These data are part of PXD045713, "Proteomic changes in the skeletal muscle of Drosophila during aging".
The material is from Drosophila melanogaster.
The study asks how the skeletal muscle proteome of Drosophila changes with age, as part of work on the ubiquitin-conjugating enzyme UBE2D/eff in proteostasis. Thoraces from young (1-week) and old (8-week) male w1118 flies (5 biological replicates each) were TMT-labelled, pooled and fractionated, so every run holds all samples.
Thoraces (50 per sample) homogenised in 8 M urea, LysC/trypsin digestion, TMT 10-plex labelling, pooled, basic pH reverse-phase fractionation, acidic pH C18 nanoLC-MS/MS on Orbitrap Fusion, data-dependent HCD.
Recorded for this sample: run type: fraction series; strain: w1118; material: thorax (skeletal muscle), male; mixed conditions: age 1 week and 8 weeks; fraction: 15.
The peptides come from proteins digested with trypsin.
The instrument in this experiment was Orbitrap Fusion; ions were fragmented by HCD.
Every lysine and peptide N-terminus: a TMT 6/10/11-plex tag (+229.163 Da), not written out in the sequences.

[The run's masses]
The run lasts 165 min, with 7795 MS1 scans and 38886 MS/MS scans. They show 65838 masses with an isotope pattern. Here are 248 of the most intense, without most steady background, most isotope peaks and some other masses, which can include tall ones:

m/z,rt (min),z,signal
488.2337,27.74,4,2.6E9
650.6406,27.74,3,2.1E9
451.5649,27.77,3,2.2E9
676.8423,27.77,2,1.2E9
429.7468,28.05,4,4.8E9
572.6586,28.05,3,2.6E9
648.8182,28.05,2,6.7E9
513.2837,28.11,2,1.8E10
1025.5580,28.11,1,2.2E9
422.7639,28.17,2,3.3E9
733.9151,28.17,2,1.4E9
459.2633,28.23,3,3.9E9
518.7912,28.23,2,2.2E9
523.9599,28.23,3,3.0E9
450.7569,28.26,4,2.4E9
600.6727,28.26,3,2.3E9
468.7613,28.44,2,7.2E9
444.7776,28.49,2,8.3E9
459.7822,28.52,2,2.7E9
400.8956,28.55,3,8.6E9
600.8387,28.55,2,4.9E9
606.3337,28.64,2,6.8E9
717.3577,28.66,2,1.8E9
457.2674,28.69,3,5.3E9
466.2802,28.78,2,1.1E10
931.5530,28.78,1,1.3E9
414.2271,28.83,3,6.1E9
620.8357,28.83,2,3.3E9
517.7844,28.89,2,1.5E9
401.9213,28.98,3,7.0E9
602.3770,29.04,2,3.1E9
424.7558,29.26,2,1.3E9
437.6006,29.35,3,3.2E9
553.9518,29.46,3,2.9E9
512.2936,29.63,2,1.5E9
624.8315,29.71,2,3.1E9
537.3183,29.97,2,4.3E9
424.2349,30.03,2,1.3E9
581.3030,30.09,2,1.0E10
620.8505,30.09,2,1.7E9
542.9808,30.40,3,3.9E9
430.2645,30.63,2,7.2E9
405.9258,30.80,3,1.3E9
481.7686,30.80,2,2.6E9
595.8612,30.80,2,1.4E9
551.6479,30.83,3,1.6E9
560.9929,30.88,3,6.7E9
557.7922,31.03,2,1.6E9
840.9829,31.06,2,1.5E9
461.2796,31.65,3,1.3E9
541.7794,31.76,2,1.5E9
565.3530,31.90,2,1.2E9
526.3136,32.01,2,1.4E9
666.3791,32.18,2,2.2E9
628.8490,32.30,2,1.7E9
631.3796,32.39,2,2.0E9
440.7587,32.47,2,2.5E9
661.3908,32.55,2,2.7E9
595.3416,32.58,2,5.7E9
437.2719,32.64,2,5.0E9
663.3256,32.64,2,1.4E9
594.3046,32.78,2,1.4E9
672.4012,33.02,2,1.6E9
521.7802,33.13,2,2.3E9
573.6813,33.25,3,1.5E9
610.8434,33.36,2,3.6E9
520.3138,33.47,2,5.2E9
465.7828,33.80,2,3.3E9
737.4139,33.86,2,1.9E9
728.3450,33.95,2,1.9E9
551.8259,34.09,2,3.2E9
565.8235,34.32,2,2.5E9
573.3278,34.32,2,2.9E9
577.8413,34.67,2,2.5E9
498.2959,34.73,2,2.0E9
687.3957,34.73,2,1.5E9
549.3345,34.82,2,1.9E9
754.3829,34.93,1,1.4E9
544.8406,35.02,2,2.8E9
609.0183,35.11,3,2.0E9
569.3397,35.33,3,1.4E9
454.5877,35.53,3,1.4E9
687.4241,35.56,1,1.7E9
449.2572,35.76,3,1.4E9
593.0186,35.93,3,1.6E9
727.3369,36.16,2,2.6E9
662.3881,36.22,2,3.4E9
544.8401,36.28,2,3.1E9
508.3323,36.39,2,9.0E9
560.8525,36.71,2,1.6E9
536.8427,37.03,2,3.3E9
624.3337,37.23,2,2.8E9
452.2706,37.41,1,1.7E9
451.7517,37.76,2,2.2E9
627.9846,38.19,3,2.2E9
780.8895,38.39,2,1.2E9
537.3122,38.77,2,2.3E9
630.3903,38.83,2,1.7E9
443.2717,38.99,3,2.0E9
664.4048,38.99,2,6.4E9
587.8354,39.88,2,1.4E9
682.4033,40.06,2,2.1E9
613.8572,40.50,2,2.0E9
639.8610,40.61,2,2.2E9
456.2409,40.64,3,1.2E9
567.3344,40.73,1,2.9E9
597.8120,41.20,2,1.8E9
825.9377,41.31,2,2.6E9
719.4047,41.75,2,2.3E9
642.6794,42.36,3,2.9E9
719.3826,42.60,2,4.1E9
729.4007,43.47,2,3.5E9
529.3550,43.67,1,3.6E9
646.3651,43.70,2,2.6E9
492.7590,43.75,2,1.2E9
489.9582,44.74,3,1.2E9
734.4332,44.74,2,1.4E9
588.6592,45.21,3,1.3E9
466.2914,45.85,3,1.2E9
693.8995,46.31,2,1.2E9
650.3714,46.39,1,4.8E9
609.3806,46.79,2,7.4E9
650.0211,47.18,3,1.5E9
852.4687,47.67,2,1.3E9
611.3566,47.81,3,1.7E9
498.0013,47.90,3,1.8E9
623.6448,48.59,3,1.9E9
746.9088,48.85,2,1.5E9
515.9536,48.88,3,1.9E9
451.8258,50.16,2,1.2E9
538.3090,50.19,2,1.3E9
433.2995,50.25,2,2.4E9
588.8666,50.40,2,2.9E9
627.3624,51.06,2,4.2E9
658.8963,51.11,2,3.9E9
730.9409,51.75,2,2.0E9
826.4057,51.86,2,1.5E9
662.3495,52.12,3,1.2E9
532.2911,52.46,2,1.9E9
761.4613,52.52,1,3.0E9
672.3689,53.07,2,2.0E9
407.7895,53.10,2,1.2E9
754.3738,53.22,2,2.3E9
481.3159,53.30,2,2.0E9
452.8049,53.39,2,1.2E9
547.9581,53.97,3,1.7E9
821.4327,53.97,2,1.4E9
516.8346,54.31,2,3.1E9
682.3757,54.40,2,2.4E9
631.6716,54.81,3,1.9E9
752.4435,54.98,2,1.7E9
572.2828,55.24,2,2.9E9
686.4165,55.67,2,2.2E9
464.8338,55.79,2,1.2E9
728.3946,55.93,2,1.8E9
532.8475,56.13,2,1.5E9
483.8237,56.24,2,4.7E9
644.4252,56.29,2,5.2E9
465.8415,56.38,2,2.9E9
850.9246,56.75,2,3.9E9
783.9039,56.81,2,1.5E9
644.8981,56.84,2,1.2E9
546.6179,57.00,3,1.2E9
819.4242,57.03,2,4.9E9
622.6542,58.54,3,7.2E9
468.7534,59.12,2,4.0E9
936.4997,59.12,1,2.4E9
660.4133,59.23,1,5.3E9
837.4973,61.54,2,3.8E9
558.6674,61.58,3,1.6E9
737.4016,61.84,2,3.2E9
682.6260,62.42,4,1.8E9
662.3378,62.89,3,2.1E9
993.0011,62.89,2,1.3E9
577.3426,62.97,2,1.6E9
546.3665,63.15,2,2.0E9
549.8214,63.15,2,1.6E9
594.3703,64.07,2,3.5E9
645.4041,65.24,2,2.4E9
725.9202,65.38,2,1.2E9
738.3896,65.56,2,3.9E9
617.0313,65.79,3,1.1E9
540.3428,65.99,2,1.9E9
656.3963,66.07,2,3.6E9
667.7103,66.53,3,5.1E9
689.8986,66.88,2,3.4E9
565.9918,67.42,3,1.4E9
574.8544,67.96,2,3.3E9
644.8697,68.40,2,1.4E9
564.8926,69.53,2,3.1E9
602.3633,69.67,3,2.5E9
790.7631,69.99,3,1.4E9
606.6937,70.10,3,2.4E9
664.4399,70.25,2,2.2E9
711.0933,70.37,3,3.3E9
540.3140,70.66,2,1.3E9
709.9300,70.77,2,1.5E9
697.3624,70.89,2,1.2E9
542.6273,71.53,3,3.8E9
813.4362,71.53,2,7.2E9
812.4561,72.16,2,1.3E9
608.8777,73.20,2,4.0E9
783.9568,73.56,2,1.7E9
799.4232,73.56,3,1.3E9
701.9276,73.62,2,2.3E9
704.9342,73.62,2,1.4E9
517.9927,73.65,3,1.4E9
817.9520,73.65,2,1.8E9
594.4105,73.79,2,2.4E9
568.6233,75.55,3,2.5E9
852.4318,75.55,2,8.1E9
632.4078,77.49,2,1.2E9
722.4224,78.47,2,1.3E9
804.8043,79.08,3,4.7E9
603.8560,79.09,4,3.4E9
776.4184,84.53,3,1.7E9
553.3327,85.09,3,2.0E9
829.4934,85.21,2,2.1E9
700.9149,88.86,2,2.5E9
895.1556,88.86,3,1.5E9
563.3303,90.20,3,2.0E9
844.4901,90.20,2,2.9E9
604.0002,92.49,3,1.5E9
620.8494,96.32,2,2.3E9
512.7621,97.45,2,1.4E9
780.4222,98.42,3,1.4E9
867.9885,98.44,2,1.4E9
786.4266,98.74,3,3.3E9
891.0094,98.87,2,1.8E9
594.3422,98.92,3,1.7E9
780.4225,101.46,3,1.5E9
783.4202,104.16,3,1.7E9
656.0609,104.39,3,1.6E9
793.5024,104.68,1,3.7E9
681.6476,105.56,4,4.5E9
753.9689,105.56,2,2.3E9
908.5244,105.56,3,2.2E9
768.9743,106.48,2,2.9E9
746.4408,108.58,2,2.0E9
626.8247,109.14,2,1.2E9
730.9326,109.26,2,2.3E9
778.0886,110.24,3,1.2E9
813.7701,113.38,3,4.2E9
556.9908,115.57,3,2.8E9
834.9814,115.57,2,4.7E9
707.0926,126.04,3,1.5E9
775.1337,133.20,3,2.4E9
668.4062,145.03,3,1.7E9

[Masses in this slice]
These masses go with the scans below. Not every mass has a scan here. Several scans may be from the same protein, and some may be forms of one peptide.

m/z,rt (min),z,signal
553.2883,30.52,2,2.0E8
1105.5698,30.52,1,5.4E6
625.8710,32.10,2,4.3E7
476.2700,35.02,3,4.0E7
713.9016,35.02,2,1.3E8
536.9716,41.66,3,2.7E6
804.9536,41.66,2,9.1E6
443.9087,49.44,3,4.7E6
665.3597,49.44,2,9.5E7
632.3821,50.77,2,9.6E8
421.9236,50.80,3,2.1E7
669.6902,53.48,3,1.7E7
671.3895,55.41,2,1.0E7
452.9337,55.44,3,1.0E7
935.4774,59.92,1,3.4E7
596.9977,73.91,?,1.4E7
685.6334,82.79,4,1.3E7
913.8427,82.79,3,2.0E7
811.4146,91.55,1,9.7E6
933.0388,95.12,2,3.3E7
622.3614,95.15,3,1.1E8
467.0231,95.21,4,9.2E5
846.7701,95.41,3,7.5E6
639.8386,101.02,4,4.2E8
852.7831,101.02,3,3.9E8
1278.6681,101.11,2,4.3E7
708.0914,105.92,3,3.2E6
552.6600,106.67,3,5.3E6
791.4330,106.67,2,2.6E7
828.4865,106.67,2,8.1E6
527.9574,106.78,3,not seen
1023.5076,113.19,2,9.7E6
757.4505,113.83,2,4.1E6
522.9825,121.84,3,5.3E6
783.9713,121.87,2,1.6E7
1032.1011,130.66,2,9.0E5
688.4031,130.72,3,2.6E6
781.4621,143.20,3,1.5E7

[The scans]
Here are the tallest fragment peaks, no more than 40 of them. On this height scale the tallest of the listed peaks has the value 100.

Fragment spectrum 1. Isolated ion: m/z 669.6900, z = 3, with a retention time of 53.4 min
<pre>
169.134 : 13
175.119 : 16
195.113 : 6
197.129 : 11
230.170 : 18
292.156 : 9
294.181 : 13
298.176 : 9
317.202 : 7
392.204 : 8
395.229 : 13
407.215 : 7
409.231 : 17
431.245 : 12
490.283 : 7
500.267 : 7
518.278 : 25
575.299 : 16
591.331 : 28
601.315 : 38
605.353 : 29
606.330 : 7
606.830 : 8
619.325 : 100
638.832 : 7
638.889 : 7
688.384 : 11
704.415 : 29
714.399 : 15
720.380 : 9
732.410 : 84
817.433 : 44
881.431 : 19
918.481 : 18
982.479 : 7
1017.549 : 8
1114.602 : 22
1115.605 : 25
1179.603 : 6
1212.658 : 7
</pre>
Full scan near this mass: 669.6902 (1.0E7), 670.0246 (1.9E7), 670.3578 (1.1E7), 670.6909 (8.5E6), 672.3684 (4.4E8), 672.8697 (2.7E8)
Annotation: b4 619.325, b5 732.410, y7-64 817.433, b4-18 601.315, y5-64 605.353, a5 704.415, a4 591.331, b3 518.278, y10-64 M+1 1115.605, y10-64 1114.602, y7 881.431, tag ion 230.170, y8-64 918.481, y3 409.231, y1 175.119, b5-18 714.399, int PPV 294.181, int PPVT 395.229, int PV-28 169.134, b2 431.245, int PV 197.129, int PVT 298.176, y6-64 720.380, y3-17 392.204, y9-64 1017.549, a3 490.283, y8 982.479, b3-18 500.267, b1 317.202, int PP 195.113
Interpretation: SNSTLPPVTPDLM(+15.99)PHR
Reliability: 99%
Protein: MIP21713p (CG6416-RB, D6W4L4)

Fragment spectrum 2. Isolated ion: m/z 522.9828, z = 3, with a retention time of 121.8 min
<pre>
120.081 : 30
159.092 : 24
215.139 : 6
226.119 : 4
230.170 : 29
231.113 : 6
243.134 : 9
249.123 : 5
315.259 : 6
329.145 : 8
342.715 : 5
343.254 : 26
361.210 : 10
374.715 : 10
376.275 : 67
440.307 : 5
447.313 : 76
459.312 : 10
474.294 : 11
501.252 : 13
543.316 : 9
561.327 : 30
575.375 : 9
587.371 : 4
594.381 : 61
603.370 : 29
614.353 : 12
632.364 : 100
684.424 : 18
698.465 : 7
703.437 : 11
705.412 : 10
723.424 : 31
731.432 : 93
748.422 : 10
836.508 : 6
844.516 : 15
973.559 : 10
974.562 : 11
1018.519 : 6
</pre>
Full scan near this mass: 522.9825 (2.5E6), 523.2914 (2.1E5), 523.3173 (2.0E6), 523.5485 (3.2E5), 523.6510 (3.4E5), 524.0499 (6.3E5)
Annotation: b4 632.364, b5 731.432, y2 447.313, y1 376.275, y3 594.381, y4 723.424, imm F 120.081, b3 561.327, tag ion 230.170, b6 844.516, b4-18 614.353, a5 703.437, b2 474.294, b7 M+1 974.562, b1 361.210, b7 973.559, y4-18 705.412, b3-18 543.316, int IE 243.134, int IE-28 215.139, y5 836.508
Interpretation: MLSAVIEFAK
Reliability: 99%
Protein: Acetylcholinesterase (Ace, P07140)

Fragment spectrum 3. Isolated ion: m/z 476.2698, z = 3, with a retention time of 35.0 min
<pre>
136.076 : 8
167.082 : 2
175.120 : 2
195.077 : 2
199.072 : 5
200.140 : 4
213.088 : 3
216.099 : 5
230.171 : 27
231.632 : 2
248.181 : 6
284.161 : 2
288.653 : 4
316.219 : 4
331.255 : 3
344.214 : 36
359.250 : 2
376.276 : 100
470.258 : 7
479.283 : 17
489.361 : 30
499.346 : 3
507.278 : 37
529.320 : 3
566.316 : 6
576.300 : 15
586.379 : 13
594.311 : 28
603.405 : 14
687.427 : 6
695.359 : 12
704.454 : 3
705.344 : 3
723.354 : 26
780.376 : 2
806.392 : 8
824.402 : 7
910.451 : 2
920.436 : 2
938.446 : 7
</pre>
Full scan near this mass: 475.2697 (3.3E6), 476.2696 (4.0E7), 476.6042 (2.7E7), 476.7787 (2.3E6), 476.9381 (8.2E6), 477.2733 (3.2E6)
Annotation: y1 376.276, b2 507.278, b1 344.214, y2 489.361, b3 594.311, tag ion 230.171, b4 723.354, a2 479.283, b3-18 576.300, y3 603.405, y3-17 586.379, a4 695.359, imm Y 136.076, b5-18 806.392, b6 938.446, b5 824.402, a3 566.316, y4-17 687.427, int TN 216.099, a1 316.219, y4 704.454, b4-18 705.344, y1-17 359.250, a6 910.451, b6-18 920.436
Interpretation: NYSETNIK
Reliability: 99%
Protein: Coatomer subunit alpha (alphaCOP, O77285)

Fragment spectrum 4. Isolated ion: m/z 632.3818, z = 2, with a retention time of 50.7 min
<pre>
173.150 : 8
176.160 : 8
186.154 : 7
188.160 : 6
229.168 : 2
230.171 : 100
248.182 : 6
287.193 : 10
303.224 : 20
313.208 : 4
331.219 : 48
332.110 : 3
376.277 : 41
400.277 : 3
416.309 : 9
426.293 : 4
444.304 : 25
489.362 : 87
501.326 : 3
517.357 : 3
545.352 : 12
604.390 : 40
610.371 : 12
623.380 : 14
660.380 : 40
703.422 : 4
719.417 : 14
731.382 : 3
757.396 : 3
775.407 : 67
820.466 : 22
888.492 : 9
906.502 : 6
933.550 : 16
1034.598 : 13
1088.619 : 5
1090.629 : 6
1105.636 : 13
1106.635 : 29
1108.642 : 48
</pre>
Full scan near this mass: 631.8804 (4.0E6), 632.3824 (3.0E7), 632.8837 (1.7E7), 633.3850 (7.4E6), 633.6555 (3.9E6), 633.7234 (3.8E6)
Annotation: tag ion 230.171, y2 489.362, b5 775.407, b1 331.219, y1 376.277, b4 660.380, y3 604.390, b2 444.304, y5 820.466, a1 303.224, y6 933.550, y4 719.417, precursor-18^2 623.380, b3 545.352, b6 888.492, a2 416.309, b2-18 426.293, b5-18 757.396, a3 517.357, int TDD 332.110
Interpretation: TLTDDLK
Reliability: 99%
Protein: RE74917p (tobi, Q9VBR6)

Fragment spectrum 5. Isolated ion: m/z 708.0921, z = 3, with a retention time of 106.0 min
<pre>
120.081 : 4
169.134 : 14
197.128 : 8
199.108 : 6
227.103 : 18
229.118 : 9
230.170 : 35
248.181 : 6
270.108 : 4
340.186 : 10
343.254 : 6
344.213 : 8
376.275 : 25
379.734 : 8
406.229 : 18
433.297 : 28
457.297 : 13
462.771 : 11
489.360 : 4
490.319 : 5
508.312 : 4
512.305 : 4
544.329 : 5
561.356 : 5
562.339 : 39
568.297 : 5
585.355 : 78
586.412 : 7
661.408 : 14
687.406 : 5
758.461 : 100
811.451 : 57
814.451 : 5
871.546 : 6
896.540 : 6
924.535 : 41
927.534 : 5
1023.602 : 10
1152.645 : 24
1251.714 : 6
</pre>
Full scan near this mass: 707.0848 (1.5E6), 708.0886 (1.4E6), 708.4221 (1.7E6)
Annotation: y5 758.461, b3 585.355, b5 811.451, b6 924.535, y3 562.339, tag ion 230.170, y2 433.297, y1 376.275, b8 1152.645, int PE 227.103, y4 661.408, int PV-28 169.134, b2 457.297, int PEL 340.186, b7 1023.602, int VE 229.118, y5^2 379.734, int PV 197.128, b1 344.213, b9 1251.714, int PE-28 199.108, a6 896.540, y6 871.546, y3-18 544.329, int PELVE 568.297
Interpretation: NIQPELVEVIPVEGK
Reliability: 99%
Protein: [F-actin]-monooxygenase Mical (Mical, Q86BA1)

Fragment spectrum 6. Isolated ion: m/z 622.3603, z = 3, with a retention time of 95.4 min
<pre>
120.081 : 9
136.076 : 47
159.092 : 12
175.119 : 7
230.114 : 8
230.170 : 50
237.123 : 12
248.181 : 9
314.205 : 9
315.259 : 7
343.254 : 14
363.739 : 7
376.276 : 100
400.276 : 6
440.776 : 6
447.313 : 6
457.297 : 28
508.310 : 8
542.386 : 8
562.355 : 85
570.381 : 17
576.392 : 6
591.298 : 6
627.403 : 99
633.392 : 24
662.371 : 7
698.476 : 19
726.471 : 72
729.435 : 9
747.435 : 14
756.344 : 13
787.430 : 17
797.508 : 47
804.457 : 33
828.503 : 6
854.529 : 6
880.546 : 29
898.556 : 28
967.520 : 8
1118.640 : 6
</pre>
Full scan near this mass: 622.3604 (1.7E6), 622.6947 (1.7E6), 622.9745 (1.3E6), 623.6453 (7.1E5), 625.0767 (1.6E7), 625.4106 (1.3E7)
Annotation: y1 376.276, b4 627.403, y2 562.355, b5 726.471, tag ion 230.170, b6 797.508, imm Y 136.076, y5 804.457, b7-18 880.546, b2 457.297, b7 898.556, y3 633.392, a5 698.476, y5-17 787.430, b3 570.381, y4 747.435, b1 343.254, imm W 159.092, a3 542.386, y6 967.520, a1 315.259, b9 1118.640
Interpretation: INLGVATYGNAWK
Reliability: 99%
Protein: Chitinase-like protein Idgf2 (Idgf2, Q9V3D4)

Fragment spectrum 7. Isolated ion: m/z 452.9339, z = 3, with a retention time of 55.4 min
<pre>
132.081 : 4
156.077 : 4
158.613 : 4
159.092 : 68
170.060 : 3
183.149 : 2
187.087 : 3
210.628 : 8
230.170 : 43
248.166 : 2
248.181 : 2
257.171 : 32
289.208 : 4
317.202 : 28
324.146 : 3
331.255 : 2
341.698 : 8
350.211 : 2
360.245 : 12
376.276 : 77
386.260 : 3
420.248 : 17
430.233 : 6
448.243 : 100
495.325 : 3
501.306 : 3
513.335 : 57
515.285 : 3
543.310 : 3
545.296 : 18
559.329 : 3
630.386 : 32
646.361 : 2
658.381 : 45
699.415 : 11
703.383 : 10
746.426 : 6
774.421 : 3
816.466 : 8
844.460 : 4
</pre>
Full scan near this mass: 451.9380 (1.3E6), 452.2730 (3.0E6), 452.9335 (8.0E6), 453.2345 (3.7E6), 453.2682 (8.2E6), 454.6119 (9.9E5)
Annotation: b2 448.243, y1 376.276, imm W 159.092, y2 513.335, b4 658.381, tag ion 230.170, a4 630.386, y2^2 257.171, b1 317.202, b3 545.296, a2 420.248, y3 699.415, y3-17^2 341.698, a5 816.466, b2-18 430.233, b5 844.460, a1 289.208, int WH 324.146, y2-18 495.325, y3^2 350.211
Interpretation: SMPLWHK
Reliability: 99%
Protein: NADH dehydrogenase [ubiquinone] 1 alpha subcomplex subunit 9, mitochondrial (CG6020-RA, A0A024E3A5)

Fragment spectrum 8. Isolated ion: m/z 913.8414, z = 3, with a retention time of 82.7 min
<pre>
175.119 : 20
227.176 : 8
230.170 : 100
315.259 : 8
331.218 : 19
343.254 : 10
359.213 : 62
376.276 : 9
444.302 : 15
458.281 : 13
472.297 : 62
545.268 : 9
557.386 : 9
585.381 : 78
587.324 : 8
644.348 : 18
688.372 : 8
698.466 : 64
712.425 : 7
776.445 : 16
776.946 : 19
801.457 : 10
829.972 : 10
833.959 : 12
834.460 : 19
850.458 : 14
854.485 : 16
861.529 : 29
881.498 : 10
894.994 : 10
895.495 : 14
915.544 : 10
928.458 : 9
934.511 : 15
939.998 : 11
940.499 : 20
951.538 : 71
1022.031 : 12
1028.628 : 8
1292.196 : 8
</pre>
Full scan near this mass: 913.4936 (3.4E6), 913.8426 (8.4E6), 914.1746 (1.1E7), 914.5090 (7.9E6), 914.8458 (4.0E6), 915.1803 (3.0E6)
Annotation: tag ion 230.170, b3 585.381, y9 951.538, b4 698.466, b1 359.213, b2 472.297, b5 861.529, y1 175.119, y15^2 M+1 940.499, y13^2 M+1 834.460, a1 331.218, y12^2 M+1 776.946, y6 644.348, y12^2 776.445, y8 854.485, a2 444.302, y9-17 934.511, b11^2 M+1 895.495, y13^2 833.959, y15^2 939.998, b11^2 894.994, a3 557.386, int PDDENK 928.458, int II 227.176, y5 587.324
Interpretation: EIIIYPDDENKPPIGQGLNR
Reliability: 99%
Protein: Nuclear pore complex protein Nup98-Nup96 (Nup98-96, Q9VCH5)

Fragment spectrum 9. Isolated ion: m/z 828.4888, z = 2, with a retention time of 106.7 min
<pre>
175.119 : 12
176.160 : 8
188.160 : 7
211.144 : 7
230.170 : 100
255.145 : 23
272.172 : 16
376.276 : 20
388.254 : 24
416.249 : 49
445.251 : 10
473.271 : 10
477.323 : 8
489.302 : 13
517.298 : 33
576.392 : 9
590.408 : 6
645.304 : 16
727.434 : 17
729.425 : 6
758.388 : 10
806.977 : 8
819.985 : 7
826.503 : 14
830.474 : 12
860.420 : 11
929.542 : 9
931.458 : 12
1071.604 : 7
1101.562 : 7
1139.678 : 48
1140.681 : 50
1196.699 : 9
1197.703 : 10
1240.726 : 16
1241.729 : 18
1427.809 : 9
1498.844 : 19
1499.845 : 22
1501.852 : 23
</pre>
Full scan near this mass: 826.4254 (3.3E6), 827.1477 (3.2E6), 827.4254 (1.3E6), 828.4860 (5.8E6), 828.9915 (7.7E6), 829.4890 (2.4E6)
Annotation: tag ion 230.170, y11 M+1 1140.681, b1 416.249, y11 1139.678, b2 517.298, a1 388.254, y2-17 255.145, y12 M+1 1241.729, b4 727.434, y2 272.172, y12 1240.726, b5 826.503, a2 489.302, y8 830.474, y1 175.119, y9 929.542, b8 1071.604, int PL 211.144, y7 729.425
Interpretation: WTPLVTSGISLPR
Reliability: 99%
Protein: Megalin, isoform A (mgl, A8JTM7)

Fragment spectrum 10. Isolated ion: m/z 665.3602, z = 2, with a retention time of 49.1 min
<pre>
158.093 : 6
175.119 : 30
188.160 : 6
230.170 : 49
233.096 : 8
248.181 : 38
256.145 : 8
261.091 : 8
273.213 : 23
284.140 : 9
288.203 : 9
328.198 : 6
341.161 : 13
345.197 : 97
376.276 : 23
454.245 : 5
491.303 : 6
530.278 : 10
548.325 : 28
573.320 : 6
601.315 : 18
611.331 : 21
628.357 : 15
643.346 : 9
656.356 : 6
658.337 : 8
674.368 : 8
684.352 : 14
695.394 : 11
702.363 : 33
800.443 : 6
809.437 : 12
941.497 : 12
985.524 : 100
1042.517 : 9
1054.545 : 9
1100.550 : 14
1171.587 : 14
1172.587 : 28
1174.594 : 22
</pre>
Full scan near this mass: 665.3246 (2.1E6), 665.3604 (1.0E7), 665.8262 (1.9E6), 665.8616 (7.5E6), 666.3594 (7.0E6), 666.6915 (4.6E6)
Annotation: y9 985.524, b1 345.197, tag ion 230.170, b5 702.363, y1 175.119, y5-17 611.331, b4 601.315, y5 628.357, b5-18 684.352, int PWG 341.161, b3 530.278, b8 1042.517, int PW 284.140, y2 288.203, a5 674.368, int PW-28 256.145, y3-17 328.198, y1-17 158.093, precursor-18^2 656.356, a4 573.320, y7 800.443, int PWGI 454.245
Interpretation: DGQATPWGIR
Reliability: 99%
Protein: MIP21713p (CG6416-RB, D6W4L4)

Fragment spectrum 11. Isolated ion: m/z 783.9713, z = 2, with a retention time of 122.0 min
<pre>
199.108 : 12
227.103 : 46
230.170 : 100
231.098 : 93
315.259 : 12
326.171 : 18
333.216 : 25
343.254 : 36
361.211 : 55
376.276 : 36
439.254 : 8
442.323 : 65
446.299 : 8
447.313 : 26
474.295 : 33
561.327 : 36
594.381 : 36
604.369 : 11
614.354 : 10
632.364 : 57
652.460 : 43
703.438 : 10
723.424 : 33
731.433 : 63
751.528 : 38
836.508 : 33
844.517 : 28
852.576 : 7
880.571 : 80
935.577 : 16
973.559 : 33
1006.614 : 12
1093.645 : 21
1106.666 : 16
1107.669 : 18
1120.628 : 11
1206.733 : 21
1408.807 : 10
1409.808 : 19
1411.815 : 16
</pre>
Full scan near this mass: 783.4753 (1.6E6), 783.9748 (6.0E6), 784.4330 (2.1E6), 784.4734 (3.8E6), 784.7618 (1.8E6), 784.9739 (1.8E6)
Same neutral mass as scan 2, in a different charge state and at about the same time. Shared peaks include that scan's b5, b6, b7, y1, y2, y3, y4 and y5.
Annotation: tag ion 230.170, b5 731.433, b4 632.364, b1 361.211, y1 376.276, y3 594.381, b3 561.327, b7 973.559, y4 723.424, b2 474.295, y5 836.508, b6 844.517, y2 447.313, a1 333.216, y8 1093.645, y9 1206.733, y6 935.577, y7 1006.614, b8 1120.628, a4 604.369, b4-18 614.354, a5 703.438, a2 446.299
Interpretation: MLSAVIEFAK
Reliability: 99%
Protein: Acetylcholinesterase (Ace, P07140)

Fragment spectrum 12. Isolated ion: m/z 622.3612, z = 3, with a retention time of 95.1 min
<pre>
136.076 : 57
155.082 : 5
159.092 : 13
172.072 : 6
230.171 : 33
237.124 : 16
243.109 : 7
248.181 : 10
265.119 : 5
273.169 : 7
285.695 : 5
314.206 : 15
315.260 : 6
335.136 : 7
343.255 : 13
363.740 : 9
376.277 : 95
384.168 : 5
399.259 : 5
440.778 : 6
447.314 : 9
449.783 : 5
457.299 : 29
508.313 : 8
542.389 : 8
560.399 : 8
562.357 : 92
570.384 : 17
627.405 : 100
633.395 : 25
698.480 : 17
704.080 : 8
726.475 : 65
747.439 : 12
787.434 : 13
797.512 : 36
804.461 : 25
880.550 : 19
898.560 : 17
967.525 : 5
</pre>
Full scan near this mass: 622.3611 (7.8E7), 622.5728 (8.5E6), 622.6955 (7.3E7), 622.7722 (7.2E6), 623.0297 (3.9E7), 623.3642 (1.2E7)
The same precursor as scan 6 and at about the same time. Recurring here: scan 6's b6, b7, y1, y2, y3, y4, y5 and y6.
Annotation: b4 627.405, y1 376.277, y2 562.357, b5 726.475, imm Y 136.076, b6 797.512, tag ion 230.171, b2 457.299, y3 633.395, y5 804.461, b7-18 880.550, b3 570.384, b7 898.560, a5 698.480, int TY-28 237.124, y5-17 787.434, imm W 159.092, b1 343.255, y4 747.439, a3 542.389, int YGN 335.136, y2-17^2 273.169, int GNA 243.109, a1 315.260, int GN 172.072, int TY 265.119, y6 967.525
Interpretation: INLGVATYGNAWK
Reliability: 99%
Protein: Chitinase-like protein Idgf2 (Idgf2, Q9V3D4)

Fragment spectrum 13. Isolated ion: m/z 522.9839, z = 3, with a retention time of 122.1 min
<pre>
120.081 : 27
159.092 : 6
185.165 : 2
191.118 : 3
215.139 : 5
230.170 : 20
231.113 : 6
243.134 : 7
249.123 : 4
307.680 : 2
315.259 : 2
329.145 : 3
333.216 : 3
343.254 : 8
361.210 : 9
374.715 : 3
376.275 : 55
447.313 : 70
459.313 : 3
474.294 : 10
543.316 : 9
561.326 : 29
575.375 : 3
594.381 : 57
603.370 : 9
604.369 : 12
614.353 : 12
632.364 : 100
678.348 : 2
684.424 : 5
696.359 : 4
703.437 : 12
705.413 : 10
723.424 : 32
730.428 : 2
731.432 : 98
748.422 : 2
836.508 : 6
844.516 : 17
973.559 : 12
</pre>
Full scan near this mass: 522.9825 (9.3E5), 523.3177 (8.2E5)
The same neutral mass as scan 11, at another charge and at about the same time. Shared peaks include that scan's b5, b6, b7, y1, y2, y3, y4 and y5.
Annotation: b4 632.364, b5 731.432, y2 447.313, y3 594.381, y1 376.275, y4 723.424, b3 561.326, imm F 120.081, tag ion 230.170, b6 844.516, b4-18 614.353, a5 703.437, a4 604.369, b7 973.559, b2 474.294, y4-18 705.413, b3-18 543.316, b1 361.210, int IE 243.134, y5 836.508, int IE-28 215.139, a1 333.216
Interpretation: MLSAVIEFAK
Reliability: 99%
Protein: Acetylcholinesterase (Ace, P07140)

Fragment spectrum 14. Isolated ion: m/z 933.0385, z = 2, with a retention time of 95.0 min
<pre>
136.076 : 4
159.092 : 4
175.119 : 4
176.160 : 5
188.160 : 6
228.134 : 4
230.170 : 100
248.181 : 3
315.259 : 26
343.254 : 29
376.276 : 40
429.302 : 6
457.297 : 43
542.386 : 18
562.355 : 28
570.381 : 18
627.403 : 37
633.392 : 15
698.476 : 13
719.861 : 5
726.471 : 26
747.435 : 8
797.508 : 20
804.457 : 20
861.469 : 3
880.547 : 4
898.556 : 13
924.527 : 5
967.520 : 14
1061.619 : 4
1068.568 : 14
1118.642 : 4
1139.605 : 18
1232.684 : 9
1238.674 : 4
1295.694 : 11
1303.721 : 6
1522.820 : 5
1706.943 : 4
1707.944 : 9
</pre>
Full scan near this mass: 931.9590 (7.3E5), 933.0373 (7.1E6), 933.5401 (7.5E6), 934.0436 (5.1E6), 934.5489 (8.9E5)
The same neutral mass as scan 12, at another charge and at about the same time. Recurring here: scan 12's b6, b7, y1, y2, y3, y4, y5 and y6.
Annotation: tag ion 230.170, b2 457.297, y1 376.276, b4 627.403, b1 343.254, y2 562.355, b5 726.471, a1 315.259, b6 797.508, y5 804.457, a3 542.386, b3 570.381, y8 1139.605, y3 633.392, y6 967.520, y7 1068.568, b7 898.556, a5 698.476, y10 1295.694, b10 1232.684, y4 747.435, b11 1303.721, a2 429.302, y12 1522.820, precursor-17^2 924.527, b7-18 880.547, int NL 228.134, imm W 159.092, b9 1118.642, imm Y 136.076, y9 1238.674, b8 1061.619
Interpretation: INLGVATYGNAWK
Reliability: 99%
Protein: Chitinase-like protein Idgf2 (Idgf2, Q9V3D4)

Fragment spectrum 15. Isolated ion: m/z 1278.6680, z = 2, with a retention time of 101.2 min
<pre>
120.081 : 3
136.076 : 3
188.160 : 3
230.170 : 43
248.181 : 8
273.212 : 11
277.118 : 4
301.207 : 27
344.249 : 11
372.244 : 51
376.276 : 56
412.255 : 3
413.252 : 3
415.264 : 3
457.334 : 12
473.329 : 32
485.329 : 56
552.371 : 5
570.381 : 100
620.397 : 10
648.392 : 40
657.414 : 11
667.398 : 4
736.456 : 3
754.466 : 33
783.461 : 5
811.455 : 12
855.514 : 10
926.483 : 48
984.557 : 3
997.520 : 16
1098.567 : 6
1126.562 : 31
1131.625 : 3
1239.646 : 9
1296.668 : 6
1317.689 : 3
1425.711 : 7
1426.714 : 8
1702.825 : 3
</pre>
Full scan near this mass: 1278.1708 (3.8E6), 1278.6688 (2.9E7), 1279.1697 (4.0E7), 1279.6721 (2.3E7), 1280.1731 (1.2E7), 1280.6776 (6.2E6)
Annotation: y3 570.381, y1 376.276, b3 485.329, b2 372.244, b6 926.483, tag ion 230.170, b4 648.392, y5 754.466, y2 473.329, b8 1126.562, b1 301.207, b7 997.520, b5 811.455, a3 457.334, a2 344.249, y4 657.414, a1 273.212, a4 620.397, y6 855.514, b9 1239.646, b11 M+1 1426.714, b11 1425.711, a8 1098.567, b10 1296.668, y3-18 552.371, a5 783.461, int EF 277.118, imm F 120.081, y8 1131.625, imm Y 136.076, y10 1317.689, y7 984.557, y5-18 736.456
Interpretation: AALYYDAELGEFETPSPPK
Reliability: 99%
Protein: NADH dehydrogenase [ubiquinone] 1 alpha subcomplex subunit 9, mitochondrial (CG6020-RA, A0A024E3A5)

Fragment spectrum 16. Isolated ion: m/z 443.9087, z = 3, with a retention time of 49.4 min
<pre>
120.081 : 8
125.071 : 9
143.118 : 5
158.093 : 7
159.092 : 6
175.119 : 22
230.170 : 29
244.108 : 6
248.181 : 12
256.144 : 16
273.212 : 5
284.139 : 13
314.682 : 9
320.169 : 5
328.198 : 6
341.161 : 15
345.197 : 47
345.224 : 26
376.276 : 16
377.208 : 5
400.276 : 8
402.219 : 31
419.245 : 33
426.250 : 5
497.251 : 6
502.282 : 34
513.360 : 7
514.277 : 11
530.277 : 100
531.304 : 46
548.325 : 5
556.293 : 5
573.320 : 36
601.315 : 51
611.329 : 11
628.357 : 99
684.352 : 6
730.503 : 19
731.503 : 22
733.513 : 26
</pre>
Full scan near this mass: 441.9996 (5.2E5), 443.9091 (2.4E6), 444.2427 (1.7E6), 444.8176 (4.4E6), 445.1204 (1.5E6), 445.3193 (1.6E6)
Same neutral mass as scan 10, at another charge and at about the same time. Recurring here: scan 10's b1, b3, b4, y1 and y5.
Annotation: b3 530.277, y5 628.357, b4 601.315, b1 345.197, y4 531.304, a4 573.320, a3 502.282, b2 402.219, tag ion 230.170, y3 345.224, y1 175.119, int PW-28 256.144, int PWG 341.161, int PW 284.139, y4-17 514.277, y5-17 611.329, y5^2 314.682, y1-17 158.093, b5-18 684.352, imm W 159.092, int WG 244.108, y3-17 328.198
Interpretation: DGQATPWGIR
Reliability: 99%
Protein: MIP21713p (CG6416-RB, D6W4L4)

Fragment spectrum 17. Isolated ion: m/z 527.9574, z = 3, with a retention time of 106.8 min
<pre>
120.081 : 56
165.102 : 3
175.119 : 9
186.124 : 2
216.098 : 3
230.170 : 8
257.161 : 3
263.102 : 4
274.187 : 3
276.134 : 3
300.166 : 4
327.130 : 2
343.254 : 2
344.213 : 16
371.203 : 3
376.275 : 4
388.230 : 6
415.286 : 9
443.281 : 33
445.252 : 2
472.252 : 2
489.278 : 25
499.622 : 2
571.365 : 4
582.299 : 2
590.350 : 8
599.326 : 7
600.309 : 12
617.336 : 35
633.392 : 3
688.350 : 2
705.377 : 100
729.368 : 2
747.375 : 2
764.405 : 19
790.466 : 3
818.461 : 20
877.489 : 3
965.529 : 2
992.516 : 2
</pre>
Annotation: b4 705.377, imm F 120.081, y5 617.336, b2 443.281, y4 489.278, b5 818.461, y6 764.405, b1 344.213, y5-17 600.309, a2 415.286, y1 175.119, b3 590.350, tag ion 230.170, y5-18 599.326, y3 388.230, int FD 263.102, y5-18^2 300.166, a5 790.466, int FQ 276.134, int TN 216.098, y3-17 371.203, y7 877.489, y2-17 257.161, y2 274.187, y8 992.516, y4-17 472.252, b4-17 688.350, y6-17 747.375, b6 965.529
Interpretation: NVFDLFQTNVR
Reliability: 99%
Protein: NAD(P)H oxidoreductase RTN4IP1, mitochondrial (Rtn4ip1, Q8IPZ3)

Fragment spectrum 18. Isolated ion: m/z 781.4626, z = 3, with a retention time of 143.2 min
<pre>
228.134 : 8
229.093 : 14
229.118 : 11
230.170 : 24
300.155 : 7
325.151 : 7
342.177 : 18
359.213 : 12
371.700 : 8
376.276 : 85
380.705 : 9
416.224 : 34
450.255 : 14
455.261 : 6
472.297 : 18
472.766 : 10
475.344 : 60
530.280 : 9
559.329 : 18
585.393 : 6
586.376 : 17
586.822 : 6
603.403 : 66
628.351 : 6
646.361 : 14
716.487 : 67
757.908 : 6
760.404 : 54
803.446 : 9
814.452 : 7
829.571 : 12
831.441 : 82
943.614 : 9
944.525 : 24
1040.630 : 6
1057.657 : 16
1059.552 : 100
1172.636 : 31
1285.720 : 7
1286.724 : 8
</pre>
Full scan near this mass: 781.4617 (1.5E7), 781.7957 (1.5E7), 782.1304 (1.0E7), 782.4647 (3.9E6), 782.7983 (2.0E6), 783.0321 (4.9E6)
Annotation: b8 1059.552, y1 376.276, b6 831.441, y4 716.487, y3 603.403, y2 475.344, b5 760.404, b9 1172.636, tag ion 230.170, b7 944.525, b2 472.297, int INN 342.177, b3 559.329, y3-17 586.376, y7 1057.657, int NN 229.093, b4 646.361, y5 829.571, b1 359.213, int ID 229.118, a6 803.446, y6 943.614, int IN 228.134, b10 M+1 1286.724, b10 1285.720, int AID 300.155, b4-18 628.351, y3-18 585.393, y7-17 1040.630, int LINN 455.261
Interpretation: EISSNAIDLINNLLQVK
Reliability: 99%
Protein: Serine/threonine-protein kinase (PKD, A0A0B4KHC3)

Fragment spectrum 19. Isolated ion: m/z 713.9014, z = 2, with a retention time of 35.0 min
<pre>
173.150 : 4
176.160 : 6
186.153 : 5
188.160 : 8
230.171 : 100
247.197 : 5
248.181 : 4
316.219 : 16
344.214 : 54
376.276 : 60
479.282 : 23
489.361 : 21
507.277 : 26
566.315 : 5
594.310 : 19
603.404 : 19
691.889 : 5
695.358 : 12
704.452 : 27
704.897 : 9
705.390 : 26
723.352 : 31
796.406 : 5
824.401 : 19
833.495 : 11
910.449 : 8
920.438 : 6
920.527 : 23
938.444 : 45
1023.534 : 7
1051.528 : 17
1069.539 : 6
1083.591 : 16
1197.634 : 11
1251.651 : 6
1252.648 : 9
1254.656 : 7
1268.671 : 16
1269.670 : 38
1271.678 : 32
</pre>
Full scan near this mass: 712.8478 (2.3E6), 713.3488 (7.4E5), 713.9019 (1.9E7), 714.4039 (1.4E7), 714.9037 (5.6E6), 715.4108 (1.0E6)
Same neutral mass as scan 3, at another charge and at about the same time. The peaks in common include scan 3's b3, b4, b5, b6, y1, y2, y3 and y4.
Annotation: tag ion 230.171, y1 376.276, b1 344.214, b6 938.444, b4 723.352, y4 704.452, b2 507.277, precursor-17^2 705.390, y6 920.527, a2 479.282, y2 489.361, y3 603.404, b5 824.401, b3 594.310, b7 1051.528, y7 1083.591, a1 316.219, a4 695.358, y5 833.495, precursor-18^2 704.897, a6 910.449, a7 1023.534, b6-18 920.438, a3 566.315, a5 796.406
Interpretation: NYSETNIK
Reliability: 99%
Protein: Coatomer subunit alpha (alphaCOP, O77285)

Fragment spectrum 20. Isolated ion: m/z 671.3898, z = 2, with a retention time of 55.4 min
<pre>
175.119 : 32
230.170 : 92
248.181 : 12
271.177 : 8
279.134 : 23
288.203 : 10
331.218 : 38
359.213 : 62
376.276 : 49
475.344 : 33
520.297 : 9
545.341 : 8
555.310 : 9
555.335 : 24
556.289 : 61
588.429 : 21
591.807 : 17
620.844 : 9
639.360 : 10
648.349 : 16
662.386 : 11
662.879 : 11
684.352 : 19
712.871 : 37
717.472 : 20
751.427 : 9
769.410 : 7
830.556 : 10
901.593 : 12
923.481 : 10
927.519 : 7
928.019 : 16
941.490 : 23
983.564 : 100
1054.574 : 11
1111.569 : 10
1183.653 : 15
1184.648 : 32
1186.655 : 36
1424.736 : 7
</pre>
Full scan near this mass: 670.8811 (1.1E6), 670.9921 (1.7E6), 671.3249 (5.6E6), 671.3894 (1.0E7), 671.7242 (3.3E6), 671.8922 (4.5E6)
Annotation: y9 983.564, tag ion 230.170, b1 359.213, a1 331.218, y1 175.119, b7 941.490, b4 684.352, precursor-17^2 662.879, b8 1054.574, precursor-18^2 662.386, b7-18 923.481, y2 288.203, y5 545.341, y2-17 271.177
Interpretation: EPNNLGSIIR
Reliability: 99%
Protein: rRNA methyltransferase 3, mitochondrial (CG14100, Q9VW14)

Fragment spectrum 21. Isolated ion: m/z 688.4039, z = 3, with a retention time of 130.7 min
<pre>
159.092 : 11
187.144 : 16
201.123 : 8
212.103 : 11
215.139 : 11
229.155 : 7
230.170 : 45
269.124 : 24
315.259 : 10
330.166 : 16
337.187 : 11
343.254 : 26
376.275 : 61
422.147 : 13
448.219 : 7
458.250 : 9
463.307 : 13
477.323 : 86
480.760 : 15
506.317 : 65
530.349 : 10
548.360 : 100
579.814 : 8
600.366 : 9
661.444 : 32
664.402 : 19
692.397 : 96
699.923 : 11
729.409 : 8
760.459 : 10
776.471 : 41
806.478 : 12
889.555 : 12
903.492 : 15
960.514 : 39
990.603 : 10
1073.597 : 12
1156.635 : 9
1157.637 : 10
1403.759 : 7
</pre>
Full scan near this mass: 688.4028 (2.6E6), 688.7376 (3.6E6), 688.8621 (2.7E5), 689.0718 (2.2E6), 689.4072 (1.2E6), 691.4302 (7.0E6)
Annotation: y3 548.360, b3 692.397, y2 477.323, b2 506.317, y1 376.275, tag ion 230.170, y5 776.471, b6 960.514, y4 661.444, b1 343.254, int PNG 269.124, a3 664.402, int LT-28 187.144, int TLD 330.166, b5 903.492, b7 1073.597, y6 889.555, imm W 159.092, int LT 215.139, int PN 212.103, y3-18 530.349, y7 990.603, b8-18 M+1 1157.637, a1 315.259, b8-18 1156.635
Interpretation: IYWPNGLTLDIATK
Reliability: 99%
Protein: Megalin, isoform A (mgl, A8JTM7)

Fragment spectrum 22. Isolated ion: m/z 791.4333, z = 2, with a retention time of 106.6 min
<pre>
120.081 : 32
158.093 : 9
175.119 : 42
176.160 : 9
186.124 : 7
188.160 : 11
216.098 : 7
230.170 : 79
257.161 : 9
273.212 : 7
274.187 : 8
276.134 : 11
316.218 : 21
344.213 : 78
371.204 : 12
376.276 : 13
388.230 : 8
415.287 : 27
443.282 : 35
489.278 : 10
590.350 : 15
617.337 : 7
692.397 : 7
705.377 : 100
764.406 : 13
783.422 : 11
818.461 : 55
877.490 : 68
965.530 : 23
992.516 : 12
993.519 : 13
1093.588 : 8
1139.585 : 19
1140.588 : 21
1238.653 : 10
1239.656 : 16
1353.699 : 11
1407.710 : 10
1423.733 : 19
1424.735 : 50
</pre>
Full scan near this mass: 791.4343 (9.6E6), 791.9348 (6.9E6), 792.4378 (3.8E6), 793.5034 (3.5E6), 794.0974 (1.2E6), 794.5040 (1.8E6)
Same neutral mass as scan 17, at another charge and at about the same time. Recurring here: scan 17's y1, y2, y3, y4, y5, y6, y7 and y8.
Annotation: b4 705.377, tag ion 230.170, b1 344.213, y7 877.490, b5 818.461, y1 175.119, b2 443.282, imm F 120.081, a2 415.287, b6 965.530, y9 M+1 1140.588, a1 316.218, y9 1139.585, y10 M+1 1239.656, b3 590.350, y8 M+1 993.519, y6 764.406, y3-17 371.204, y8 992.516, int FQ 276.134, y10 1238.653, y4 489.278, y1-17 158.093, y2-17 257.161, b7 1093.588, y2 274.187, y3 388.230, y5 617.337, int TN 216.098
Interpretation: NVFDLFQTNVR
Reliability: 99%
Protein: NAD(P)H oxidoreductase RTN4IP1, mitochondrial (Rtn4ip1, Q8IPZ3)

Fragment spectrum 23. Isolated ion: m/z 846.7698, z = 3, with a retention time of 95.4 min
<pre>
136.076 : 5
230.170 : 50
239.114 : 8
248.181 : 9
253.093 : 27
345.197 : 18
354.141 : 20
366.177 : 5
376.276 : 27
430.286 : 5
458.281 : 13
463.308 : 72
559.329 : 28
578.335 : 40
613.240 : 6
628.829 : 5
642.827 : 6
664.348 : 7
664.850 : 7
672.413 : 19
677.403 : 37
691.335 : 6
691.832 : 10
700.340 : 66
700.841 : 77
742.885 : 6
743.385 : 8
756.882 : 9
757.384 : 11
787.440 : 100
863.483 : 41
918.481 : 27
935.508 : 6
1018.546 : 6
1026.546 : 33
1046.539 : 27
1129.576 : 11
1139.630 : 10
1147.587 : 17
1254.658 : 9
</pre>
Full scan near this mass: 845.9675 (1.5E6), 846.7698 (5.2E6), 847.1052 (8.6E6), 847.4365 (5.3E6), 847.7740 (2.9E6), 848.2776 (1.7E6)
Annotation: b5 787.440, b10^2 M+1 700.841, y2 463.308, b10^2 700.340, tag ion 230.170, y5 863.483, y3 578.335, y4 677.403, y6 1026.546, b3 559.329, b6 918.481, b7 1046.539, int HD 253.093, y1 376.276, int THD 354.141, b4 672.413, b1 345.197, b8 1147.587, b2 458.281, b8-18 1129.576, b11^2 M+1 757.384, y7 1139.630, b10-17^2 691.832, b11^2 756.882, y8 1254.658, int TH 239.114, b10-18^2 691.335, a7 1018.546, b9^2 642.827, imm Y 136.076, a2 430.286, int HDI 366.177
Interpretation: DLTIDMQTHDIYWVDSK
Reliability: 99%
Protein: Megalin, isoform A (mgl, A8JTM7)

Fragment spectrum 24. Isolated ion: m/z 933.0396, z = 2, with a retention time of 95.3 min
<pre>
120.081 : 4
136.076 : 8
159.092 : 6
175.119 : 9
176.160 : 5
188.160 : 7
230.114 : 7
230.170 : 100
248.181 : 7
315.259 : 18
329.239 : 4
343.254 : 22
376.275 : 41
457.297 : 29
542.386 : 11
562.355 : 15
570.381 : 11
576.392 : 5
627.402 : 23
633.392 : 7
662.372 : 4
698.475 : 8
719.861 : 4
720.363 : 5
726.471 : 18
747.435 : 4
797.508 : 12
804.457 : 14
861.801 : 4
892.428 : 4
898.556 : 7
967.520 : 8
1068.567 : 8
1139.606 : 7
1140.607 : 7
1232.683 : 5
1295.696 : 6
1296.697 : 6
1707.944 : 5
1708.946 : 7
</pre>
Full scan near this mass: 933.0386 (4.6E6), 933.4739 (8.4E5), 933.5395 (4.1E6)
Same precursor as scan 14 and at about the same time. Shared peaks include scan 14's y2, y3, y4, y5, y6, y7, y8 and y10.
Annotation: tag ion 230.170, y1 376.275, b2 457.297, b4 627.402, b1 343.254, a1 315.259, b5 726.471, y2 562.355, y5 804.457, b6 797.508, b3 570.381, a3 542.386, a5 698.475, imm Y 136.076, y7 1068.567, y6 967.520, b7 898.556, y3 633.392, y8 M+1 1140.607, y8 1139.606, imm W 159.092, y10 M+1 1296.697, y10 1295.696, b10 1232.683, y4 747.435
Interpretation: INLGVATYGNAWK
Reliability: 99%
Protein: Chitinase-like protein Idgf2 (Idgf2, Q9V3D4)

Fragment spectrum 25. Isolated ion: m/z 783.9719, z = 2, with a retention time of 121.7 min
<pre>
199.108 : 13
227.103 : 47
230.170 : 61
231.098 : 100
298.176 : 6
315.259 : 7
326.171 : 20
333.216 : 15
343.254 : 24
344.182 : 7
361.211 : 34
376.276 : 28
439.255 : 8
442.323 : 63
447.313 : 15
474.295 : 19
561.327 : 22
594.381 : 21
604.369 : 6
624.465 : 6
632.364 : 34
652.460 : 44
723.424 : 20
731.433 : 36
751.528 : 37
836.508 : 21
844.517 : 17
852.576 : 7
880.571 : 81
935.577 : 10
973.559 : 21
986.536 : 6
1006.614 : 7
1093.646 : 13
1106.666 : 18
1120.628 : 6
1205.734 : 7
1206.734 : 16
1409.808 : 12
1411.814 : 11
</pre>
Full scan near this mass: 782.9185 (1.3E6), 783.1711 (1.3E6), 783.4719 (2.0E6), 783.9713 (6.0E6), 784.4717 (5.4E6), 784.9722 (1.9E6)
Same neutral mass as scan 13, in a different charge state and at about the same time. Recurring here: that scan's b5, b6, b7, y1, y2, y3, y4 and y5.
Annotation: tag ion 230.170, b5 731.433, b4 632.364, b1 361.211, y1 376.276, b3 561.327, y3 594.381, b7 973.559, y5 836.508, y4 723.424, b2 474.295, b6 844.517, y9 1206.734, y2 447.313, a1 333.216, y8 1093.646, y6 935.577, y7 1006.614, b8 1120.628, a4 604.369
Interpretation: MLSAVIEFAK
Reliability: 99%
Protein: Acetylcholinesterase (Ace, P07140)

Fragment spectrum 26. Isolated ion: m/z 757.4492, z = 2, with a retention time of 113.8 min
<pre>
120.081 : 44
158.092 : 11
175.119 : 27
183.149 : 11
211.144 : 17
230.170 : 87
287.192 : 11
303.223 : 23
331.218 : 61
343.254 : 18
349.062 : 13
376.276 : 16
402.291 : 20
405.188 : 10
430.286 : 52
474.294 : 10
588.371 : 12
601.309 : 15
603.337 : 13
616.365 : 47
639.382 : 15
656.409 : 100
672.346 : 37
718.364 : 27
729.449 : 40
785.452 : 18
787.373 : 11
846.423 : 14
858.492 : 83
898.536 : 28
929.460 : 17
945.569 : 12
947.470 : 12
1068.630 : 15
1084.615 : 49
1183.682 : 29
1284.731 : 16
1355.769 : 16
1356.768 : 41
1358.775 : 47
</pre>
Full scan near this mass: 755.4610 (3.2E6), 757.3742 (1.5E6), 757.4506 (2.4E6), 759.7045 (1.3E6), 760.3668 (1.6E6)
Annotation: y6 656.409, tag ion 230.170, b5 858.492, b1 331.218, b2 430.286, y9 1084.615, b3 616.365, b4 729.449, y10 1183.682, y8 898.536, y1 175.119, a1 303.223, a2 402.291, y7 785.452, int PL 211.144, b7 1068.630, y6-17 639.382, a3 588.371, int PL-28 183.149, y1-17 158.092
Interpretation: TVWLEPLLTGR
Reliability: 99%
Protein: glutathione transferase (GstT3, E1JJS1)

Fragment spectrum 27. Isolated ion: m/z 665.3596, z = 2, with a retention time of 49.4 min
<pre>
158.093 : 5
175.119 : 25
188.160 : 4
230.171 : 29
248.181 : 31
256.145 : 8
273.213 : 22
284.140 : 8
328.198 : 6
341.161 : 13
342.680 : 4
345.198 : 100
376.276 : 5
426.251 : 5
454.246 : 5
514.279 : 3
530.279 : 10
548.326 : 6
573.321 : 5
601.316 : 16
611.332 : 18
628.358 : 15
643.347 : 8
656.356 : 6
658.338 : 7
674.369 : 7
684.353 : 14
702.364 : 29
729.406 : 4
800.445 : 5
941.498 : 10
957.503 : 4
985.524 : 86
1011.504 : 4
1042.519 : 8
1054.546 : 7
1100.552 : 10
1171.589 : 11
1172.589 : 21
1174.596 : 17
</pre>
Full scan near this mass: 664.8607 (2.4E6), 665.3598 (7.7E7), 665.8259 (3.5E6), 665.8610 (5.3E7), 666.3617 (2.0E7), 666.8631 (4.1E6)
Same neutral mass as scan 16, in a different charge state and at about the same time. Shared peaks include scan 16's b1, b3, b4, y1 and y5.
Annotation: b1 345.198, y9 985.524, tag ion 230.171, b5 702.364, y1 175.119, y5-17 611.332, b4 601.316, y5 628.358, b5-18 684.353, int PWG 341.161, b3 530.279, int PW 284.140, b8 1042.519, int PW-28 256.145, a5 674.369, y3-17 328.198, precursor-18^2 656.356, int PWGI 454.246, y1-17 158.093, a4 573.321, y7 800.445, y6 729.406, y4-17 514.279
Interpretation: DGQATPWGIR
Reliability: 99%
Protein: MIP21713p (CG6416-RB, D6W4L4)

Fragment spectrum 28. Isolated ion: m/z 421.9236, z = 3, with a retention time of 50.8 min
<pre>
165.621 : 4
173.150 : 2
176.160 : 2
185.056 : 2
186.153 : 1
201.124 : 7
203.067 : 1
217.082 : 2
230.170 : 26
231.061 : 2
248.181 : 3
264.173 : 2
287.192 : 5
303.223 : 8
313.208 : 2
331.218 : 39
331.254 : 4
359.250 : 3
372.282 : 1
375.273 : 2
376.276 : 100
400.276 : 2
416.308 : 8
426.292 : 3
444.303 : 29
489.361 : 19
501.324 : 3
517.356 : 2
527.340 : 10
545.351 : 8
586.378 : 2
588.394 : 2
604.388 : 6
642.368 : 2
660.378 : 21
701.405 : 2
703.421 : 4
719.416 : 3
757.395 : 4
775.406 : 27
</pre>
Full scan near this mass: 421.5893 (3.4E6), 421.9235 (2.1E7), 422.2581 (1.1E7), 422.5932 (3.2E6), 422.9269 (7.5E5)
Same neutral mass as scan 4, at another charge and at about the same time. The peaks in common include scan 4's b2, b3, b4, b5, y1, y2, y3 and y4.
Annotation: y1 376.276, b1 331.218, b2 444.303, b5 775.406, tag ion 230.170, b4 660.378, y2 489.361, b3-18 527.340, b3 545.351, a1 303.223, a2 416.308, y3 604.388, b5-18 757.395, b2-18 426.292, y1-17 359.250, y4 719.416, a3 517.356, y3-18 586.378, int DD 231.061, int TD 217.082, b4-18 642.368, y4-18 701.405, int DD-28 203.067
Interpretation: TLTDDLK
Reliability: 99%
Protein: RE74917p (tobi, Q9VBR6)

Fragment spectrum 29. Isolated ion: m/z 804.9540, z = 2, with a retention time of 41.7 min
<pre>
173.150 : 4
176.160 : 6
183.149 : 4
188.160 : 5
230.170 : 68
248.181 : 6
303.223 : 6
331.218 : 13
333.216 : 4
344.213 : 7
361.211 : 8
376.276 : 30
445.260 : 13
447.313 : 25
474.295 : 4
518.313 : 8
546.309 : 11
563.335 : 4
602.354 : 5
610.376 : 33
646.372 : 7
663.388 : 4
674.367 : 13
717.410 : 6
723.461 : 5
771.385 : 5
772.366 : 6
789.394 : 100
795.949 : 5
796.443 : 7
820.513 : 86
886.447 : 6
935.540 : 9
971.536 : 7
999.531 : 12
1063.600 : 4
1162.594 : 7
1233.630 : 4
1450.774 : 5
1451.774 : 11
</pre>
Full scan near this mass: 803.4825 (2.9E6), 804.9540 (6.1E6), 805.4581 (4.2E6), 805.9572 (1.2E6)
Annotation: b5 789.394, y5 820.513, tag ion 230.170, y3 610.376, y1 376.276, y2 447.313, b1 331.218, b2 445.260, b4 674.367, b7 999.531, b3 546.309, y6 935.540, a3 518.313, a7 971.536, a4 646.372, b8 1162.594, precursor-17^2 796.443, a1 303.223, b5-17 772.366, b6 886.447, b5-18 771.385, y4 723.461, precursor-18^2 795.949, b9 1233.630, y7 1063.600
Interpretation: TNTQDPIYAK
Reliability: 99%
Protein: Retrovirus-related Pol polyprotein from transposon opus (pol, Q8I7P9)

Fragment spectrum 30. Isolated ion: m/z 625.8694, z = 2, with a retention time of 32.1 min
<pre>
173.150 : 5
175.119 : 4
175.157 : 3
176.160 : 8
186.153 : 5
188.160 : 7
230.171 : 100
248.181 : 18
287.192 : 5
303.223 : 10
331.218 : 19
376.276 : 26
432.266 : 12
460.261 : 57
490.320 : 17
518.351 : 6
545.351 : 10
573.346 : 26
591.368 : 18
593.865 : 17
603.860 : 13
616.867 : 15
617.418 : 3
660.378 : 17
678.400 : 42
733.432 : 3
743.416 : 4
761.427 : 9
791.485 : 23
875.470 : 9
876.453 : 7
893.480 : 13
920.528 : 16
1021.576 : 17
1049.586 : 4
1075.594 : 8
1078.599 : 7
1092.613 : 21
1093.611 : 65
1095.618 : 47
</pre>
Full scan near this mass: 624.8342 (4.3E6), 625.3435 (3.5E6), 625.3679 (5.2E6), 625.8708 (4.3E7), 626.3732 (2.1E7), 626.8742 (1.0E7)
Annotation: tag ion 230.171, b2 460.261, y4 678.400, y1 376.276, b3 573.346, y5 791.485, b1 331.218, y3 591.368, b4 660.378, y2 490.320, y6 920.528, precursor-18^2 616.867, a2 432.266, a3 545.351, a1 303.223, b6 875.470, b5 761.427, b5-18 743.416, a5 733.432
Interpretation: TEISTNK
Reliability: 99%
Protein: Ribosome biogenesis protein WDR12 homolog (CG6724, Q9VKQ3)

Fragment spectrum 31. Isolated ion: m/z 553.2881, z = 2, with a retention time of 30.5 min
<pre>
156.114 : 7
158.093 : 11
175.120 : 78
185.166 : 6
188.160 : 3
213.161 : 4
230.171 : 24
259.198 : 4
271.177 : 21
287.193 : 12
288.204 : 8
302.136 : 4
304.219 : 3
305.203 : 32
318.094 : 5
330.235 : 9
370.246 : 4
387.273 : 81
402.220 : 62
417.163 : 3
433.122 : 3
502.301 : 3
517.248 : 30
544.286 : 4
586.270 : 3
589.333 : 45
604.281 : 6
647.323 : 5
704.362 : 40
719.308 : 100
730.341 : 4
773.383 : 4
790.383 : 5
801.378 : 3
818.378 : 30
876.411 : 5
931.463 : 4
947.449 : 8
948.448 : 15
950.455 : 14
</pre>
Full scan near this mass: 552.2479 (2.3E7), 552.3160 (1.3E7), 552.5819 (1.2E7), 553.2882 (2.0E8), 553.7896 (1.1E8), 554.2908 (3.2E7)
Annotation: b5 719.308, y3 387.273, y1 175.120, b2 402.220, y5 589.333, y6 704.362, b6 818.378, b3 517.248, tag ion 230.171, y2-17 271.177, b1 287.193, y1-17 158.093, y2 288.204, int VI-28 185.166, b4 604.281, a6 790.383, int DDS 318.094, int SDV 302.136, int VI 213.161, precursor-18^2 544.286, y3-17 370.246, a1 259.198, b7 931.463, int DSDV 417.163, y7-18 801.378, b4-18 586.270, y4 502.301, int DDSD 433.122
Interpretation: GDDSDVIR
Reliability: 99%
Protein: NADH dehydrogenase [ubiquinone] 1 alpha subcomplex subunit 9, mitochondrial (CG6020-RA, A0A024E3A5)

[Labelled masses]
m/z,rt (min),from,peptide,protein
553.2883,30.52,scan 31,GDDSDVIR,"NADH dehydrogenase [ubiquinone] 1 alpha subcomplex subunit 9, mitochondrial (A0A024E3A5)"
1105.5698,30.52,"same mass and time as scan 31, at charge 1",GDDSDVIR,"NADH dehydrogenase [ubiquinone] 1 alpha subcomplex subunit 9, mitochondrial (A0A024E3A5)"
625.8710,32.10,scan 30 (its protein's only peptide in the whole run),TEISTNK,CG6724 (rests on one peptide)
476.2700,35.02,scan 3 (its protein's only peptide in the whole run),NYSETNIK,alphaCOP (rests on one peptide)
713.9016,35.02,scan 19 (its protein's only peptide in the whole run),NYSETNIK,alphaCOP (rests on one peptide)
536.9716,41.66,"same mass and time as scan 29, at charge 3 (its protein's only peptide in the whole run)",TNTQDPIYAK,pol (rests on one peptide)
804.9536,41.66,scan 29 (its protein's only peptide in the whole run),TNTQDPIYAK,pol (rests on one peptide)
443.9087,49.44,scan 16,DGQATPWGIR,MIP21713p (D6W4L4)
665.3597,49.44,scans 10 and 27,DGQATPWGIR,MIP21713p (D6W4L4)
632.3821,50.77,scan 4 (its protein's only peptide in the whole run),TLTDDLK,tobi (rests on one peptide)
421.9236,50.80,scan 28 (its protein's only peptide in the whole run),TLTDDLK,tobi (rests on one peptide)
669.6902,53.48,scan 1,SNSTLPPVTPDLM(+15.99)PHR,MIP21713p (D6W4L4)
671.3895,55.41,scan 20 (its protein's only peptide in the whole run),EPNNLGSIIR,CG14100 (rests on one peptide)
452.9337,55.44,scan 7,SMPLWHK,"NADH dehydrogenase [ubiquinone] 1 alpha subcomplex subunit 9, mitochondrial (A0A024E3A5)"
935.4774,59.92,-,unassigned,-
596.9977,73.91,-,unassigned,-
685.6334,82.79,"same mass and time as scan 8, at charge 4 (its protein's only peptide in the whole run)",EIIIYPDDENKPPIGQGLNR,Nup98-96 (rests on one peptide)
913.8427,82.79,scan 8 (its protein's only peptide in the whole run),EIIIYPDDENKPPIGQGLNR,Nup98-96 (rests on one peptide)
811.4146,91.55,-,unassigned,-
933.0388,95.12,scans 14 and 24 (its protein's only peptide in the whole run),INLGVATYGNAWK,Idgf2 (rests on one peptide)
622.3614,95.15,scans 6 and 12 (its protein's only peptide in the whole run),INLGVATYGNAWK,Idgf2 (rests on one peptide)
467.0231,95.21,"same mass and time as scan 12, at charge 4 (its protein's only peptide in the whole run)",INLGVATYGNAWK,Idgf2 (rests on one peptide)
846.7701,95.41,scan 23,DLTIDMQTHDIYWVDSK,mgl
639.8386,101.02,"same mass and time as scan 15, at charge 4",AALYYDAELGEFETPSPPK,"NADH dehydrogenase [ubiquinone] 1 alpha subcomplex subunit 9, mitochondrial (A0A024E3A5)"
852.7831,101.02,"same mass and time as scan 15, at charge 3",AALYYDAELGEFETPSPPK,"NADH dehydrogenase [ubiquinone] 1 alpha subcomplex subunit 9, mitochondrial (A0A024E3A5)"
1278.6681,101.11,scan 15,AALYYDAELGEFETPSPPK,"NADH dehydrogenase [ubiquinone] 1 alpha subcomplex subunit 9, mitochondrial (A0A024E3A5)"
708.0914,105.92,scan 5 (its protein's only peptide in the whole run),NIQPELVEVIPVEGK,Mical (rests on one peptide)
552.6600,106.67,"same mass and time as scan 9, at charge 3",WTPLVTSGISLPR,mgl
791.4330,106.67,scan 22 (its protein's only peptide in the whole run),NVFDLFQTNVR,Rtn4ip1 (rests on one peptide)
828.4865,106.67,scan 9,WTPLVTSGISLPR,mgl
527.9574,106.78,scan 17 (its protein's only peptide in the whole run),NVFDLFQTNVR,Rtn4ip1 (rests on one peptide)
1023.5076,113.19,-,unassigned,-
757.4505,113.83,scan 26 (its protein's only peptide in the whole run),TVWLEPLLTGR,GstT3 (rests on one peptide)
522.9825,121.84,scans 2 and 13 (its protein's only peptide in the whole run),MLSAVIEFAK,Ace (rests on one peptide)
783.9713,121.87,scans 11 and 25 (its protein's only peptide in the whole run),MLSAVIEFAK,Ace (rests on one peptide)
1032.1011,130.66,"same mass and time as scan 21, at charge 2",IYWPNGLTLDIATK,mgl
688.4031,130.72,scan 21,IYWPNGLTLDIATK,mgl
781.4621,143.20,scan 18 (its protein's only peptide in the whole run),EISSNAIDLINNLLQVK,PKD (rests on one peptide)

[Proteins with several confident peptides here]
- Scans 1, 10, 16 and 27: 2 peptides of MIP21713p (CG6416-RB, D6W4L4). These scans cover residues 15-24 and 109-124 of its 315 residues.
- Scans 7, 15 and 31: 3 peptides of NADH dehydrogenase [ubiquinone] 1 alpha subcomplex subunit 9, mitochondrial (CG6020-RA, A0A024E3A5). These scans cover residues 96-103, 244-250 and 386-404 of its 416 residues.
- Scans 9, 21 and 23: 3 peptides of Megalin, isoform A (mgl, A8JTM7). These scans cover residues 1719-1732 and 2349-2378 of its 4769 residues.